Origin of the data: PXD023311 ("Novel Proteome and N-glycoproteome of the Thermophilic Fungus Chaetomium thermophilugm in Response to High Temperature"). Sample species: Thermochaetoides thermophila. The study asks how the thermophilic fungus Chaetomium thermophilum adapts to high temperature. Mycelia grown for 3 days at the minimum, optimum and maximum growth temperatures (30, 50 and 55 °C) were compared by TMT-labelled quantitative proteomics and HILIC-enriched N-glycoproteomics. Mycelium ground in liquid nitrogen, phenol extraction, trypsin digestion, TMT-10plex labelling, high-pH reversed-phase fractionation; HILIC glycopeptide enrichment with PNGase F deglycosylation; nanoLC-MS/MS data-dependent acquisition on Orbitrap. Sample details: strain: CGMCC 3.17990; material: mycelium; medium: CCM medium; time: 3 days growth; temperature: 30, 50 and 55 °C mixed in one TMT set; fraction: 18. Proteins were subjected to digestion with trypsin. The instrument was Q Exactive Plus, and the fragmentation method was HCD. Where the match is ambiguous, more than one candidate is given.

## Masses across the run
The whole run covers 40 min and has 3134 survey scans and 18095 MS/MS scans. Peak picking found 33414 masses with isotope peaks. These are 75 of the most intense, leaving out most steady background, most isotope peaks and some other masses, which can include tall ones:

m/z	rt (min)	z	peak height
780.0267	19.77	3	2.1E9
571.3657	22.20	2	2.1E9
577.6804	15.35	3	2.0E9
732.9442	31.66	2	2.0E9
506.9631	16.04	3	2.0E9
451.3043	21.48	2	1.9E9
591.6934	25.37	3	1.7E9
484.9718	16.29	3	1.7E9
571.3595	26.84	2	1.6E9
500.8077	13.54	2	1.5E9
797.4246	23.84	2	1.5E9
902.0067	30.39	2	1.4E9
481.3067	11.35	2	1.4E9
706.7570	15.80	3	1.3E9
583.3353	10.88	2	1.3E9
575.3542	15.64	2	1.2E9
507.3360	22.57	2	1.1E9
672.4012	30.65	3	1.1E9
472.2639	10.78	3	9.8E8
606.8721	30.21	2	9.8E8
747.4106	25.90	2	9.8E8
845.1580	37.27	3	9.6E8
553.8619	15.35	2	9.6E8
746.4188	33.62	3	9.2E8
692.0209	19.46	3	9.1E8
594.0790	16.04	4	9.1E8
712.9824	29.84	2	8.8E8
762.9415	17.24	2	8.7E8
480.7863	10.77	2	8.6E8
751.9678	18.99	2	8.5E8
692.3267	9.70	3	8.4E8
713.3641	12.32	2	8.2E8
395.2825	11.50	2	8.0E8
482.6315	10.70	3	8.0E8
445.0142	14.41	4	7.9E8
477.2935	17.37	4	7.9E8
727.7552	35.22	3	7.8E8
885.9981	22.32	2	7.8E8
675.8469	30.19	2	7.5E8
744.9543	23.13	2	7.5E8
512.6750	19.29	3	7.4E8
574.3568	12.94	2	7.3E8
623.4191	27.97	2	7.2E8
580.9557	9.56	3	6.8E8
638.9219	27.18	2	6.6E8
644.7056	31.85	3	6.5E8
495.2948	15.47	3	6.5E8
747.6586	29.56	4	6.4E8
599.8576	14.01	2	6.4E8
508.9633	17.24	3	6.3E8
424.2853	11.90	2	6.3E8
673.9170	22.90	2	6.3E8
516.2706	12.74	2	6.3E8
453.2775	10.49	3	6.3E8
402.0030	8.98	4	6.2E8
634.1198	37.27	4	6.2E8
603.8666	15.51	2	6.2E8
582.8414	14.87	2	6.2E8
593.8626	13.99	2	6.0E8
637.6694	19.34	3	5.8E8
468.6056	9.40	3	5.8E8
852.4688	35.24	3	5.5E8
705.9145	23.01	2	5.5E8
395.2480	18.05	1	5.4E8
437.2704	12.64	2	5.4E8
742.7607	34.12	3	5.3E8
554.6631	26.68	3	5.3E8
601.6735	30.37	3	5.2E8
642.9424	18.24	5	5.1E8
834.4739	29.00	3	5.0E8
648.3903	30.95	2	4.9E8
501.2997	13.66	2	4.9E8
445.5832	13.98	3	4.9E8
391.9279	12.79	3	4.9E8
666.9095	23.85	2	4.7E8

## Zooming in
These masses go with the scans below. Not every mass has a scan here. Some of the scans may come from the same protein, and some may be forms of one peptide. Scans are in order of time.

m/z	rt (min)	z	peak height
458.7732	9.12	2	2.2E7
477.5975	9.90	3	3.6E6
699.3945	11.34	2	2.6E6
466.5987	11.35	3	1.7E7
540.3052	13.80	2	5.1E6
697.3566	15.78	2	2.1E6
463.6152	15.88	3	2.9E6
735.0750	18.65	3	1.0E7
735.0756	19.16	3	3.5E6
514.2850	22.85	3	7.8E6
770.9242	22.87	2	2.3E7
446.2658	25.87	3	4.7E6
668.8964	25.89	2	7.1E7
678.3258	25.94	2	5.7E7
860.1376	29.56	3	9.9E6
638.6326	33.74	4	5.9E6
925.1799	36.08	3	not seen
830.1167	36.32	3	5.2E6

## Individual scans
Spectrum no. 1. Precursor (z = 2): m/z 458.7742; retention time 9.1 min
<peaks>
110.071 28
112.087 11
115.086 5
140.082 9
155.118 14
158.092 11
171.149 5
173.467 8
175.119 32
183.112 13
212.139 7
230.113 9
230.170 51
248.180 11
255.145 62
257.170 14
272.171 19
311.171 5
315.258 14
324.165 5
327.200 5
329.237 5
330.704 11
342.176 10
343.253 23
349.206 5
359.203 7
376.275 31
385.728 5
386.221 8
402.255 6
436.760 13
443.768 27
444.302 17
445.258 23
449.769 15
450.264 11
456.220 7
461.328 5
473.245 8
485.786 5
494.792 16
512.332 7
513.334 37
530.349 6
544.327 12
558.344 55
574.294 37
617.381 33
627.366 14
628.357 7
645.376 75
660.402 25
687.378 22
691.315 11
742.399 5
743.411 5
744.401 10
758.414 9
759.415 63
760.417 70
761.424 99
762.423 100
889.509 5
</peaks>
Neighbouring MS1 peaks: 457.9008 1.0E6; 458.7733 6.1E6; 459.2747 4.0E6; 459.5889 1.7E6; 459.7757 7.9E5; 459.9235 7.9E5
Peak assignments: nothing assigned
Interpretation: no reliable match

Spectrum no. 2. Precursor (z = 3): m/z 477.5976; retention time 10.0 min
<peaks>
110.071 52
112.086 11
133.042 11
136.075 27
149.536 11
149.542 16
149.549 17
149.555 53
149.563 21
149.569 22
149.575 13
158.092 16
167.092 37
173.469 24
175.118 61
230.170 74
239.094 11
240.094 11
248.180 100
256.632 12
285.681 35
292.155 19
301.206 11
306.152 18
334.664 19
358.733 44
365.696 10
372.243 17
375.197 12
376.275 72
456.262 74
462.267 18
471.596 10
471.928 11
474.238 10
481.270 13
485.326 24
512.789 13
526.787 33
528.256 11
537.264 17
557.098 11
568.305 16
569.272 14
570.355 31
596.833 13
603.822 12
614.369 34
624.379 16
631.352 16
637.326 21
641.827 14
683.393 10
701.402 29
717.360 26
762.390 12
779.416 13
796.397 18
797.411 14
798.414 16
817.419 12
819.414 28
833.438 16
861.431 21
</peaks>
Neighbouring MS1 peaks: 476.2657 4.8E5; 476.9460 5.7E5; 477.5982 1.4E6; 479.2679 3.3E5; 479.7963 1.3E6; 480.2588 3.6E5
Peak assignments: y1 +K[TMT6plex] at 376.275; y2 +H[Carbamidomethyl] at 570.355; y2²⁺ at 285.681; y3²⁺ +C[Carbamidomethyl] at 365.696; y4 +S at 817.419; b1 +[TMT6plex]-A at 301.206; b2 +A at 372.243; b3 +L at 485.326; b4 +E at 614.369; b5 +S at 701.402; b6 +C[Carbamidomethyl] at 861.431; b7²⁺ +H[Carbamidomethyl] at 528.256; b5-H2O at 683.393; a6 at 833.438; prec-H2O³⁺ at 471.596; immonium H at 110.071; immonium C(cam) at 133.042; cleaved tag at 230.170; prec-H2O³⁺ isotope at 471.928
Interpretation: [TMT6plex]-AALESC[Carbamidomethyl]H[Carbamidomethyl]K[TMT6plex]
Assignment confidence: 0.90
Source protein: S-(hydroxymethyl)glutathione dehydrogenase (CTHT_0052630, G0SDQ6, Chaetomium thermophilum)

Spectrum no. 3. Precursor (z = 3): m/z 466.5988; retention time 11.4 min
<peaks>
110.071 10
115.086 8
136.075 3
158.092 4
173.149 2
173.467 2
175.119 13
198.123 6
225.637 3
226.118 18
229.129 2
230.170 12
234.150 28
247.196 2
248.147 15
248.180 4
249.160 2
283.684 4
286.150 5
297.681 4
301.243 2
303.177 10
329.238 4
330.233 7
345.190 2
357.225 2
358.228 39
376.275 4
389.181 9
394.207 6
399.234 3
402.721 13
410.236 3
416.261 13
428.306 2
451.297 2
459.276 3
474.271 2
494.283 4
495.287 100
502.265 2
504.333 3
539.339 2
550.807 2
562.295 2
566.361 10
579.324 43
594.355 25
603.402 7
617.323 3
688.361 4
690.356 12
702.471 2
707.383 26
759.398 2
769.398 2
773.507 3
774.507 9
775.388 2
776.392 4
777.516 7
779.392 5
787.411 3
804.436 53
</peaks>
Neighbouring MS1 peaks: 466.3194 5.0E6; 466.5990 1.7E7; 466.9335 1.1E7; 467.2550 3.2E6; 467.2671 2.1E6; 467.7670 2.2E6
Peak assignments: y1 +R at 175.119; y3 +GA at 303.177; y4 +I at 416.261; y5 +Y at 579.324; y6 +Q at 707.383; y7 +P at 804.436; y7²⁺ at 402.721; b1 +[TMT6plex]-Q at 358.228; b2 +H at 495.287; b2²⁺ at 248.147; b3 +V at 594.355; b3²⁺ at 297.681; b5²⁺ +PQ at 410.236; y1-NH3 at 158.092; y2-NH3 at 229.129; y3-NH3 at 286.150; y4-NH3 at 399.234; y5-NH3 at 562.295; y6-NH3 at 690.356; y7-NH3 at 787.411; y7-NH3²⁺ at 394.207; a1 at 330.233; a3 at 566.361; internal PQ-CO at 198.123; internal PQ at 226.118; internal PQY at 389.181; internal PQYI at 502.265; immonium H at 110.071; immonium Y at 136.075; cleaved tag at 230.170
Interpretation: [TMT6plex]-QHVPQYIGAR
Assignment confidence: 0.99
Source protein: Putative GAMM1 protein (CTHT_0046200, G0S9K4, Chaetomium thermophilum)

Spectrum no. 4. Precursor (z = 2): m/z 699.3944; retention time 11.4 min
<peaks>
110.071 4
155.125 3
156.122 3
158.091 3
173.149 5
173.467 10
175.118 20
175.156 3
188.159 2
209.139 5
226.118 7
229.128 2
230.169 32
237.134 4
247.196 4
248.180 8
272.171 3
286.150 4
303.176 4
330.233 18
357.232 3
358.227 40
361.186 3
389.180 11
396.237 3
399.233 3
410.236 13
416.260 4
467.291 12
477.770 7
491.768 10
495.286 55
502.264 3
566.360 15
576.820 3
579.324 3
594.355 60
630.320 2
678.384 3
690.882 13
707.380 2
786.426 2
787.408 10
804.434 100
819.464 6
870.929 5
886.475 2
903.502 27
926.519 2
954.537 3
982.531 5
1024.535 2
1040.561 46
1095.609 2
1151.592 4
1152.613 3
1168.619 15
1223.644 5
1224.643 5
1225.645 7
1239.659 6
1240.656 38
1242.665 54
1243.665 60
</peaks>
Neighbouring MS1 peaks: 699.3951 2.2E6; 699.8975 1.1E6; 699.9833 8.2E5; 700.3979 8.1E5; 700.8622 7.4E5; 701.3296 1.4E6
Same neutral mass as scan 3, at another charge and at about the same time. Recurring here: that scan's b3, b5²⁺, y1, y3, y4, y5, y6 and y7.
Peak assignments: y1 +R at 175.118; y3 +GA at 303.176; y4 +I at 416.260; y5 +Y at 579.324; y6 +Q at 707.380; y7 +P at 804.434; y8 +V at 903.502; y9 +H at 1040.561; b1 +[TMT6plex]-Q at 358.227; b2 +H at 495.286; b3 +V at 594.355; b5 +PQ at 819.464; b5²⁺ at 410.236; b6 +Y at 982.531; b6²⁺ at 491.768; b7 +I at 1095.609; b8²⁺ +G at 576.820; y1-NH3 at 158.091; y2-NH3 at 229.128; y3-NH3 at 286.150; y4-NH3 at 399.233; y7-NH3 at 787.408; y8-NH3 at 886.475; a1 at 330.233; a2 at 467.291; a3 at 566.360; a6 at 954.537; prec-NH3²⁺ at 690.882; internal HV-CO at 209.139; internal PQ at 226.118; internal HV at 237.134; internal PQY at 389.180; internal PQYI at 502.264; internal PQYIGA at 630.320; immonium H at 110.071; cleaved tag at 230.169
Interpretation: [TMT6plex]-QHVPQYIGAR
Assignment confidence: 0.99
Source protein: Putative GAMM1 protein (CTHT_0046200, G0S9K4, Chaetomium thermophilum)

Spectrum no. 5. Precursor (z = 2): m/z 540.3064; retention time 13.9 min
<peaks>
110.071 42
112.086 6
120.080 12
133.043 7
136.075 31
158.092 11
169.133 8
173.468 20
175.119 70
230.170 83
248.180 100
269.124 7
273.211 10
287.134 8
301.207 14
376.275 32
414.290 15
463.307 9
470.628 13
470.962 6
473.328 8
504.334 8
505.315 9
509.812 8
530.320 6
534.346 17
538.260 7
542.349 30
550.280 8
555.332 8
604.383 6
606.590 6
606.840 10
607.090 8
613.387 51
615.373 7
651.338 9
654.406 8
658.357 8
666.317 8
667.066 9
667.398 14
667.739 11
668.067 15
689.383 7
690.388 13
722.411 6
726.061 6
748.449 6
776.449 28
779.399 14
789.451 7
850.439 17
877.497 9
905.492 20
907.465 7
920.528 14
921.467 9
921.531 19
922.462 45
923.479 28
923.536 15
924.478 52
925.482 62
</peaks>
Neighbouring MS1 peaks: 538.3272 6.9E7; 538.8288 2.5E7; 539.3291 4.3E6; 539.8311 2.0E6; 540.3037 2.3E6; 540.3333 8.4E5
Peak assignments: y1 +R at 175.119; y4 +AYE at 538.260; y5 +Q at 666.317; y6 +L at 779.399; b1 +[TMT6plex]-A at 301.207; b2 +L at 414.290; b3 +Q at 542.349; b4 +A at 613.387; b5 +Y at 776.449; b6 +E at 905.492; y1-NH3 at 158.092; y2-NH3 at 287.134; a1 at 273.211; a5 at 748.449; a6 at 877.497; immonium R-NH3 at 112.086; immonium Y at 136.075; cleaved tag at 230.170
Interpretation: [TMT6plex]-ALQAYER
Assignment confidence: 0.90
Source protein: Iron-sulfur clusters transporter ATM1, mitochondrial (CTHT_0050000, G0SBE6, Chaetomium thermophilum)

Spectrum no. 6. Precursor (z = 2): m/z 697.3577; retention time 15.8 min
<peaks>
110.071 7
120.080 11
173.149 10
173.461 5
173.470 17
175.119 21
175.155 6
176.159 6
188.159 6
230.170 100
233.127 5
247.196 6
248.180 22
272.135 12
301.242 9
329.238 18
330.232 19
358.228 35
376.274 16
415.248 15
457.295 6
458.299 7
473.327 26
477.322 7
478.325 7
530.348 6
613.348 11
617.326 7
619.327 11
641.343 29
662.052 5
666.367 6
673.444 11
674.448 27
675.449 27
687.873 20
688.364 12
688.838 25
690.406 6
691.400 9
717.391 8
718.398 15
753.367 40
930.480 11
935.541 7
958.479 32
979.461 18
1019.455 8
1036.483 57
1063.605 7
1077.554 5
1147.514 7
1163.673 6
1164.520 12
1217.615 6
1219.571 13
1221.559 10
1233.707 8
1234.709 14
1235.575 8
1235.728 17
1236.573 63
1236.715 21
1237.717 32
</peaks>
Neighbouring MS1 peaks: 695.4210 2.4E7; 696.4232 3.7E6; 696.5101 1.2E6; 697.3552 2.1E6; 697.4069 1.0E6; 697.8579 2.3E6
Peak assignments: y1 +R at 175.119; y6 at 753.367; y8 +PE at 979.461; y9 +G at 1036.483; b1 +[TMT6plex]-Q at 358.228; b2 +G at 415.248; b4 +PE at 641.343; b7 +GPY at 958.479; y2-NH3 at 272.135; y9-NH3 at 1019.455; a1 at 330.232; a4 at 613.348; a7 at 930.480; prec-NH3²⁺ at 688.838; immonium F at 120.080; cleaved tag at 230.170
Interpretation: [TMT6plex]-QGPEGPYFNR
Assignment confidence: 0.99
Source protein: Guanylate kinase-like domain-containing protein (CTHT_0071520, G0SFN8, Chaetomium thermophilum)

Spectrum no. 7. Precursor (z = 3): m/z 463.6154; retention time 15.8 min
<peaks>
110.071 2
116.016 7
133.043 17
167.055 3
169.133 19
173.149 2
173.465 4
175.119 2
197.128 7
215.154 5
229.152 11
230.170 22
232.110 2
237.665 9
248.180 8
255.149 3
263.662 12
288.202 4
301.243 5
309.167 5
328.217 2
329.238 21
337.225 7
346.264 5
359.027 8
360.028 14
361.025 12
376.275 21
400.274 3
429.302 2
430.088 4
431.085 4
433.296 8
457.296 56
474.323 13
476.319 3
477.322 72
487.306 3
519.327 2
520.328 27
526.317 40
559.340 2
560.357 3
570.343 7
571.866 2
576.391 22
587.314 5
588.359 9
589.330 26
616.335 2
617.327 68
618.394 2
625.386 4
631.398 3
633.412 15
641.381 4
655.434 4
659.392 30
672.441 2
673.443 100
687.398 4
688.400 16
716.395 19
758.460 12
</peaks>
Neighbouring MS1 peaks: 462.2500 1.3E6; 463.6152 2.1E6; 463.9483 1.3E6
Peak assignments: y1 +K[TMT6plex] at 376.275; y2 +T at 477.322; y3 +V at 576.391; y4 +P at 673.443; y4²⁺ at 337.225; b1 +[TMT6plex]-V at 329.238; b2 +Q at 457.296; b3 +C[Carbamidomethyl] at 617.327; b4 +V at 716.395; y4-H2O at 655.434; y4-H2O²⁺ at 328.217; a1 at 301.243; a2 at 429.302; a3 at 589.330; a4 at 688.400; internal VP-CO at 169.133; internal VP at 197.128; immonium C(cam) at 133.043; cleaved tag at 230.170
Interpretation: [TMT6plex]-VQC[Carbamidomethyl]VPVTK[TMT6plex]
Assignment confidence: 0.99
Source protein: Putative GAMM1 protein (CTHT_0046200, G0S9K4, Chaetomium thermophilum)

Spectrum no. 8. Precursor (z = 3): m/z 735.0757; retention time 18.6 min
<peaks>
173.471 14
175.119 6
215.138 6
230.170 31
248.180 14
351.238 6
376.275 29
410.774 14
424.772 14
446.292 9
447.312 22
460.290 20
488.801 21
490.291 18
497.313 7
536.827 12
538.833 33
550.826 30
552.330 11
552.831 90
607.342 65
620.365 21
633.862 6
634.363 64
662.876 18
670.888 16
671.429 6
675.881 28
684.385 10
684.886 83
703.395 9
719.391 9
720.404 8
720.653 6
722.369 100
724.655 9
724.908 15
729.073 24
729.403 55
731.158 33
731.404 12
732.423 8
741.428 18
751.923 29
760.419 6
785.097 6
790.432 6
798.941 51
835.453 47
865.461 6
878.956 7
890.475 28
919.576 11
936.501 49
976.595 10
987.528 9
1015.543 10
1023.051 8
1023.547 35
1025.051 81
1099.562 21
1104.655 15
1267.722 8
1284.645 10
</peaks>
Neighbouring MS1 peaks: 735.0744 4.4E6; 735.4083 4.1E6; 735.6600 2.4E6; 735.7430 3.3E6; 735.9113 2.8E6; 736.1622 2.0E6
Peak assignments: y1 +K[TMT6plex] at 376.275; y2 +A at 447.312; y3 +C[Carbamidomethyl] at 607.342; y4 +D at 722.369; y5 +I at 835.453; y6 +T at 936.501; y7 +Y at 1099.562; y9 +GQ at 1284.645; b2²⁺ +[TMT6plex]-K[TMT6plex]N at 351.238; b3²⁺ +F at 424.772; b4 +A at 919.576; b4²⁺ at 460.290; b5 +G at 976.595; b5²⁺ at 488.801; b6 +Q at 1104.655; b6²⁺ at 552.831; b7 +Y at 1267.722; b7²⁺ at 634.363; b8²⁺ +T at 684.886; b9²⁺ +I at 741.428; b10²⁺ +D at 798.941; b11²⁺ +C[Carbamidomethyl] at 878.956; b8-H2O²⁺ at 675.881; b9-H2O²⁺ at 732.423; b10-NH3²⁺ at 790.432; prec-H2O³⁺ at 729.073; prec-NH3³⁺ at 729.403; internal TI at 215.138; cleaved tag at 230.170
Interpretation: [TMT6plex]-K[TMT6plex]NFAGQYTIDC[Carbamidomethyl]AK[TMT6plex]
Assignment confidence: 0.99
Source protein: Aspartic-type endopeptidase-like protein (CTHT_0016370, G0S288, Chaetomium thermophilum)

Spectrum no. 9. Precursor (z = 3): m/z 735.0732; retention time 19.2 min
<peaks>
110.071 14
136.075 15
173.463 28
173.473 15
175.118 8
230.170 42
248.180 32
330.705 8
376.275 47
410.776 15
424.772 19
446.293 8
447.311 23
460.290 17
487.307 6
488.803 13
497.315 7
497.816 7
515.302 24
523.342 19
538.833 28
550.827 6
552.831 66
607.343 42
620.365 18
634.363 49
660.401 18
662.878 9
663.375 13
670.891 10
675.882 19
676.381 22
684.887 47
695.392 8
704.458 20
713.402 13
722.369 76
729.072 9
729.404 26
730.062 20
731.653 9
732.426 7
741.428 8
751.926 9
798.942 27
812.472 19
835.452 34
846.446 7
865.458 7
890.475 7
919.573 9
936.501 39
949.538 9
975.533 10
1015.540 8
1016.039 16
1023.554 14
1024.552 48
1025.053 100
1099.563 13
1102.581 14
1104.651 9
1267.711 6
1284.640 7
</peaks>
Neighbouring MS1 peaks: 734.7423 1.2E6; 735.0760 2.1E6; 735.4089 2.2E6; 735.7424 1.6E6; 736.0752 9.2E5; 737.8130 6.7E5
The same precursor as scan 8. Recurring here: that scan's y1, y2, y3, y4, y5, y6, y7 and y9.
Peak assignments: y1 +K[TMT6plex] at 376.275; y2 +A at 447.311; y3 +C[Carbamidomethyl] at 607.343; y4 +D at 722.369; y5 +I at 835.452; y6 +T at 936.501; y7 +Y at 1099.563; y9 +GQ at 1284.640; b3²⁺ +[TMT6plex]-K[TMT6plex]NF at 424.772; b4 +A at 919.573; b4²⁺ at 460.290; b5²⁺ +G at 488.803; b6 +Q at 1104.651; b6²⁺ at 552.831; b7 +Y at 1267.711; b7²⁺ at 634.363; b8²⁺ +T at 684.887; b9²⁺ +I at 741.428; b10²⁺ +D at 798.942; b8-H2O²⁺ at 675.882; b9-H2O²⁺ at 732.426; prec-H2O³⁺ at 729.072; prec-NH3³⁺ at 729.404; immonium Y at 136.075; cleaved tag at 230.170; b8-H2O²⁺ isotope at 676.381
Interpretation: [TMT6plex]-K[TMT6plex]NFAGQYTIDC[Carbamidomethyl]AK[TMT6plex]
Assignment confidence: 0.99
Source protein: Aspartic-type endopeptidase-like protein (CTHT_0016370, G0S288, Chaetomium thermophilum)

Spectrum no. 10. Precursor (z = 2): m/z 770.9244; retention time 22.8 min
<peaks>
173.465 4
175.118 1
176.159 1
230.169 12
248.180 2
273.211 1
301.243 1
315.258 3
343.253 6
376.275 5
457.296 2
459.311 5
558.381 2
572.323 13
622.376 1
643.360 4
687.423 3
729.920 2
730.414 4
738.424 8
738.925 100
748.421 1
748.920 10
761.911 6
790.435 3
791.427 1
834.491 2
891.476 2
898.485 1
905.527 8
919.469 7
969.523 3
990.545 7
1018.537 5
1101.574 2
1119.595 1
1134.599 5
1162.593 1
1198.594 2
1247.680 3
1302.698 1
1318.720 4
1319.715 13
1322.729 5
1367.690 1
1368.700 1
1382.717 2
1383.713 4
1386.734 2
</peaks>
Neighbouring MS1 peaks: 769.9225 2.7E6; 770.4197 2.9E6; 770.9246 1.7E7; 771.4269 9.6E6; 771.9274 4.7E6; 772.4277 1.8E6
Peak assignments: y1 +K[TMT6plex] at 376.275; y3 +VM[Oxidation] at 622.376; y5 +FE at 898.485; y6 +A at 969.523; y8 +ND at 1198.594; b1 +[TMT6plex]-I at 343.253; b2 +N at 457.296; b3 +D at 572.323; b4 +A at 643.360; b5 +F at 790.435; b6 +E at 919.469; b7 +V at 1018.537; y2-CH4SO at 459.311; y3-CH4SO at 558.381; y4-CH4SO at 687.423; y5-CH4SO at 834.491; y6-CH4SO at 905.527; y8-CH4SO at 1134.599; b8-CH4SO at 1101.574; a1 at 315.258; a6 at 891.476; a7 at 990.545; prec-CH4SO²⁺ at 738.925; prec-H2O²⁺ at 761.911; cleaved tag at 230.169
Interpretation: [TMT6plex]-INDAFEVM[Oxidation]K[TMT6plex]
Assignment confidence: 0.99
Source protein: S-(hydroxymethyl)glutathione dehydrogenase (CTHT_0052630, G0SDQ6, Chaetomium thermophilum)

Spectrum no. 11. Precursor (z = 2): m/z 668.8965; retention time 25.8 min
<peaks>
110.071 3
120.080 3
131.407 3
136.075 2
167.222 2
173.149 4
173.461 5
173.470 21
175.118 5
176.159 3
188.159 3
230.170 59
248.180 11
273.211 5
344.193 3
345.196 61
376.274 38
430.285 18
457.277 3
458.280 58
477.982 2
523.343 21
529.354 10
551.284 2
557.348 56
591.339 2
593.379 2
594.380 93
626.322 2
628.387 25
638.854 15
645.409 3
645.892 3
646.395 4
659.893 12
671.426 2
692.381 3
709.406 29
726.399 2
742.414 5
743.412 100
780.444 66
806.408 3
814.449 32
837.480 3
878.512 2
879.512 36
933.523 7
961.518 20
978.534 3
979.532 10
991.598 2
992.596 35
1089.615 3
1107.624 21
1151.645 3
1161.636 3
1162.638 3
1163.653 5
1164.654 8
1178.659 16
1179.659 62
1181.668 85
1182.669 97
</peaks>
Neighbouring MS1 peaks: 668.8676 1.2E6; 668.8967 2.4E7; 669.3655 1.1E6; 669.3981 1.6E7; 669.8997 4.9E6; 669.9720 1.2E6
Peak assignments: y1 +K[TMT6plex] at 376.274; y2 +F at 523.343; y3 +A at 594.380; y4 +D at 709.406; y5 +A at 780.444; y6 +V at 879.512; y7 +L at 992.596; b1 +[TMT6plex]-D at 345.196; b2 +L at 458.280; b3 +V at 557.348; b4 +A at 628.387; b5 +D at 743.412; b6 +A at 814.449; b7 +F at 961.518; y4-NH3 at 692.381; a2 at 430.285; a3 at 529.354; a7 at 933.523; prec-H2O²⁺ at 659.893; immonium F at 120.080; cleaved tag at 230.170
Interpretation: [TMT6plex]-DLVADAFK[TMT6plex]
Assignment confidence: 0.99
Source protein: Putative GAMM1 protein (CTHT_0046200, G0S9K4, Chaetomium thermophilum)

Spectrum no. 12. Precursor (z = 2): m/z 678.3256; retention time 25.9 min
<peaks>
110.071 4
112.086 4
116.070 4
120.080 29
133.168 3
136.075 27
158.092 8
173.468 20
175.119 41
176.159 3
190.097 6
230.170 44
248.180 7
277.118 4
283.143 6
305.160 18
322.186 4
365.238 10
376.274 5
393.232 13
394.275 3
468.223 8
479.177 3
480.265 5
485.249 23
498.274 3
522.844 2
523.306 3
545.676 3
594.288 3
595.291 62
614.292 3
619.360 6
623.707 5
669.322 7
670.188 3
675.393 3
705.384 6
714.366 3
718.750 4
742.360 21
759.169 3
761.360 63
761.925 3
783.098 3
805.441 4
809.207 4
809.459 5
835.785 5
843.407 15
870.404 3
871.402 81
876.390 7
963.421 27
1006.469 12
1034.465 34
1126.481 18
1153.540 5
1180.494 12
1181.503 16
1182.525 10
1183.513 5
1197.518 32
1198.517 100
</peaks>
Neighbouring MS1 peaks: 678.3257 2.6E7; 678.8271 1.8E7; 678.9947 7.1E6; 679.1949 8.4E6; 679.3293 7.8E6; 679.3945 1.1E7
Peak assignments: y1 +R at 175.119; y2 +F at 322.186; y3 +Y at 485.249; y4 +E at 614.292; y5 +F at 761.360; y6 +D at 876.390; y7 +S at 963.421; b1 +[TMT6plex]-Y at 393.232; b2 +S at 480.265; b3 +D at 595.291; b4 +F at 742.360; b5 +E at 871.402; b6 +Y at 1034.465; y1-NH3 at 158.092; y2-NH3 at 305.160; y3-NH3 at 468.223; a1 at 365.238; a4 at 714.366; a5 at 843.407; a6 at 1006.469; prec-H2O²⁺ at 669.322; internal FE at 277.118; internal SDFE at 479.177; immonium R-NH3 at 112.086; immonium F at 120.080; immonium Y at 136.075; cleaved tag at 230.170
Interpretation: [TMT6plex]-YSDFEYFR
Assignment confidence: 0.99
Source protein: Sorting nexin-3 (CTHT_0011560, G0S0X3, Chaetomium thermophilum)

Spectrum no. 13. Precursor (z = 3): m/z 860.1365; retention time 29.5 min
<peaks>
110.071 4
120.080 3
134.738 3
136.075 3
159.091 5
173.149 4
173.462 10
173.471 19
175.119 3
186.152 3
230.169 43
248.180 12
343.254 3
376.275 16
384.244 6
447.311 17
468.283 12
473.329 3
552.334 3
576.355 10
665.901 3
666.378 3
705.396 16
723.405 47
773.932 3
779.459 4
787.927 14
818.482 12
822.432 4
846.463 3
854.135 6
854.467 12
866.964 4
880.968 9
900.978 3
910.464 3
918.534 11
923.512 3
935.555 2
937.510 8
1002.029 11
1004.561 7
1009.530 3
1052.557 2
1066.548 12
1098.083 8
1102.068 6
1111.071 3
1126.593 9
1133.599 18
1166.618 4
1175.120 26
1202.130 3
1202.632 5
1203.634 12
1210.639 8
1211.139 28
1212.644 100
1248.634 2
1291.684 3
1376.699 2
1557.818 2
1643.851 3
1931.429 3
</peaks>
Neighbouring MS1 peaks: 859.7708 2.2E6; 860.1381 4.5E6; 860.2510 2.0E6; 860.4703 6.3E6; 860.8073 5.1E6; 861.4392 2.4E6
Peak assignments: y1 +K[TMT6plex] at 376.275; y2 +A at 447.311; y3 +E at 576.355; y4 +E at 705.396; y5 +L at 818.482; y6 +W at 1004.561; y7 +E at 1133.599; y8 +D at 1248.634; y13 at 1643.851; y13²⁺ at 822.432; y18²⁺ at 1098.083; y19²⁺ +G at 1126.593; b2 +[TMT6plex]-PG at 384.244; b4 +PA at 552.334; b5 +N at 666.378; b6 +L at 779.459; b7 +R at 935.555; b7²⁺ at 468.283; b13²⁺ at 723.405; b14²⁺ +E at 787.927; b15²⁺ +W at 880.968; b16²⁺ +L at 937.510; b17²⁺ +E at 1002.029; b18²⁺ +E at 1066.548; b19²⁺ +A at 1102.068; b7-NH3 at 918.534; b14-NH3 at 1557.818; prec-H2O³⁺ at 854.135; prec-NH3³⁺ at 854.467; immonium W at 159.091; cleaved tag at 230.169
Interpretation: [TMT6plex]-PGPANLRPGAGLDEWLEEAK[TMT6plex]
Assignment confidence: 0.99
Source protein: Serine/threonine-protein phosphatase (CTHT_0002040, G0RZ82, Chaetomium thermophilum)

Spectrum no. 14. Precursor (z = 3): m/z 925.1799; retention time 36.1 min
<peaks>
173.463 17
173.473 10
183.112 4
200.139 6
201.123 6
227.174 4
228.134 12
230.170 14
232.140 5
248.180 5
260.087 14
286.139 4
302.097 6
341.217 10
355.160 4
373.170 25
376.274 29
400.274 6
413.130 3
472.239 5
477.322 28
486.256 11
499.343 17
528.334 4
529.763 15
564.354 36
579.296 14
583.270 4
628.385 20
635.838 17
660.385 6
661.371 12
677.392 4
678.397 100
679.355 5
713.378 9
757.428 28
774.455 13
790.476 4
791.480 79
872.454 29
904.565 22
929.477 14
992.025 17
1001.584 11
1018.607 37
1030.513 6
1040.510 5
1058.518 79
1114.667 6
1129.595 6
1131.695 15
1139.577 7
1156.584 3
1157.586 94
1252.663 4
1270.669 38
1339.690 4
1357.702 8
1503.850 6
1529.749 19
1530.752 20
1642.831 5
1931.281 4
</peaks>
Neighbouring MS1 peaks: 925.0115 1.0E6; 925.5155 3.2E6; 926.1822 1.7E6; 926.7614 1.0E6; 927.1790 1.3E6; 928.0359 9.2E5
Peak assignments: nothing assigned
Interpretation: not identified

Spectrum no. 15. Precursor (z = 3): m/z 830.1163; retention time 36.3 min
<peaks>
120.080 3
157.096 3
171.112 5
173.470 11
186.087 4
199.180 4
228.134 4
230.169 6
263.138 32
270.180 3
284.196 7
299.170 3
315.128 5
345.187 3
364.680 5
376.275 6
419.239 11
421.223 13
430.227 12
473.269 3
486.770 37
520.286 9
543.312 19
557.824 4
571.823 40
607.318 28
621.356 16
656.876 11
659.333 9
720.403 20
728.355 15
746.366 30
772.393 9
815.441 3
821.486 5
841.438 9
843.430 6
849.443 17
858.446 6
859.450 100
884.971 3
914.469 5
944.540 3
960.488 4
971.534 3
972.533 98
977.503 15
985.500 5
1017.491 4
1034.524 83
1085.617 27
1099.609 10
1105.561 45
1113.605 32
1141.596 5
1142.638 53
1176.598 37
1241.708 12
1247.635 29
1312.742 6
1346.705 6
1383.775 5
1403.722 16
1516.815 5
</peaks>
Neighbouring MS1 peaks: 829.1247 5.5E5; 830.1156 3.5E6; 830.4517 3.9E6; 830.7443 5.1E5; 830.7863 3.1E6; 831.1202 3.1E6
Peak assignments: y2 +PF at 263.138; y3 +R at 419.239; y4 +T at 520.286; y5 +S at 607.318; y6 +I at 720.403; y7 +E at 849.443; y8 +Q at 977.503; y9 +G at 1034.524; y10 +A at 1105.561; y11 +A at 1176.598; y12 +A at 1247.635; y13 +V at 1346.705; y14 +G at 1403.722; y15 +I at 1516.815; b2 +[TMT6plex]-GW at 473.269; b4 +GE at 659.333; b5 +S at 746.366; b6 +I at 859.450; b7 +I at 972.533; b8 +I at 1085.617; b9 +G at 1142.638; b10 +V at 1241.708; b11 +A at 1312.742; b12 +A at 1383.775; b20²⁺ at 1113.605; y9-NH3 at 1017.491; b5-H2O at 728.355; b6-H2O at 841.438; a7 at 944.540; internal GV at 157.096; internal IG at 171.112; internal GQ at 186.087; internal GVA at 228.134; internal IGV at 270.180; internal IIG at 284.196; internal GVAA at 299.170; internal GQE at 315.128; internal STR at 345.187; immonium F at 120.080; cleaved tag at 230.169
Interpretation: [TMT6plex]-GWGESIIIGVAAAGQEISTRPF
Assignment confidence: 0.99
Source protein: S-(hydroxymethyl)glutathione dehydrogenase (CTHT_0052630, G0SDQ6, Chaetomium thermophilum)

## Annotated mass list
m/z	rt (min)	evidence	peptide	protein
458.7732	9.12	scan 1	unknown	-
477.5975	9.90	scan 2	[TMT6plex]-AALESC[Carbamidomethyl]H[Carbamidomethyl]K[TMT6plex]	S-(hydroxymethyl)glutathione dehydrogenase (G0SDQ6)
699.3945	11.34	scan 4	[TMT6plex]-QHVPQYIGAR	Putative GAMM1 protein (G0S9K4)
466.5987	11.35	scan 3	[TMT6plex]-QHVPQYIGAR	Putative GAMM1 protein (G0S9K4)
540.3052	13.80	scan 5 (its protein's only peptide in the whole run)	[TMT6plex]-ALQAYER	Iron-sulfur clusters transporter ATM1, mitochondrial (G0SBE6) (rests on one peptide)
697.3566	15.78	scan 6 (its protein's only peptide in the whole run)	[TMT6plex]-QGPEGPYFNR	Guanylate kinase-like domain-containing protein (G0SFN8) (rests on one peptide)
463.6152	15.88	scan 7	[TMT6plex]-VQC[Carbamidomethyl]VPVTK[TMT6plex]	Putative GAMM1 protein (G0S9K4)
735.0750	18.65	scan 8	[TMT6plex]-K[TMT6plex]NFAGQYTIDC[Carbamidomethyl]AK[TMT6plex]	Aspartic-type endopeptidase-like protein (G0S288)
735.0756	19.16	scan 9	[TMT6plex]-K[TMT6plex]NFAGQYTIDC[Carbamidomethyl]AK[TMT6plex]	Aspartic-type endopeptidase-like protein (G0S288)
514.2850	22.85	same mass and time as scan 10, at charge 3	[TMT6plex]-INDAFEVM[Oxidation]K[TMT6plex]	S-(hydroxymethyl)glutathione dehydrogenase (G0SDQ6)
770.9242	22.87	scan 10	[TMT6plex]-INDAFEVM[Oxidation]K[TMT6plex]	S-(hydroxymethyl)glutathione dehydrogenase (G0SDQ6)
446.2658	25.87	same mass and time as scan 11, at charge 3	[TMT6plex]-DLVADAFK[TMT6plex]	Putative GAMM1 protein (G0S9K4)
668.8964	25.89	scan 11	[TMT6plex]-DLVADAFK[TMT6plex]	Putative GAMM1 protein (G0S9K4)
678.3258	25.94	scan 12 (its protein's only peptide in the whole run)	[TMT6plex]-YSDFEYFR	Sorting nexin-3 (G0S0X3) (rests on one peptide)
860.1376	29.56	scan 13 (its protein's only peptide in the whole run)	[TMT6plex]-PGPANLRPGAGLDEWLEEAK[TMT6plex]	Serine/threonine-protein phosphatase (G0RZ82) (rests on one peptide)
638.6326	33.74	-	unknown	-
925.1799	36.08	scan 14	unknown	-
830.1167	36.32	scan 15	[TMT6plex]-GWGESIIIGVAAAGQEISTRPF	S-(hydroxymethyl)glutathione dehydrogenase (G0SDQ6)

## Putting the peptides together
- Scans 2, 10 and 15: 3 peptides of S-(hydroxymethyl)glutathione dehydrogenase (CTHT_0052630, G0SDQ6, Chaetomium thermophilum). These scans cover residues 284-313 and 362-370 of its 384 residues.
- Scans 3, 4, 7 and 11: 3 peptides of Putative GAMM1 protein (CTHT_0046200, G0S9K4, Chaetomium thermophilum). These scans cover residues 35-44, 223-230 and 285-292 of its 361 residues.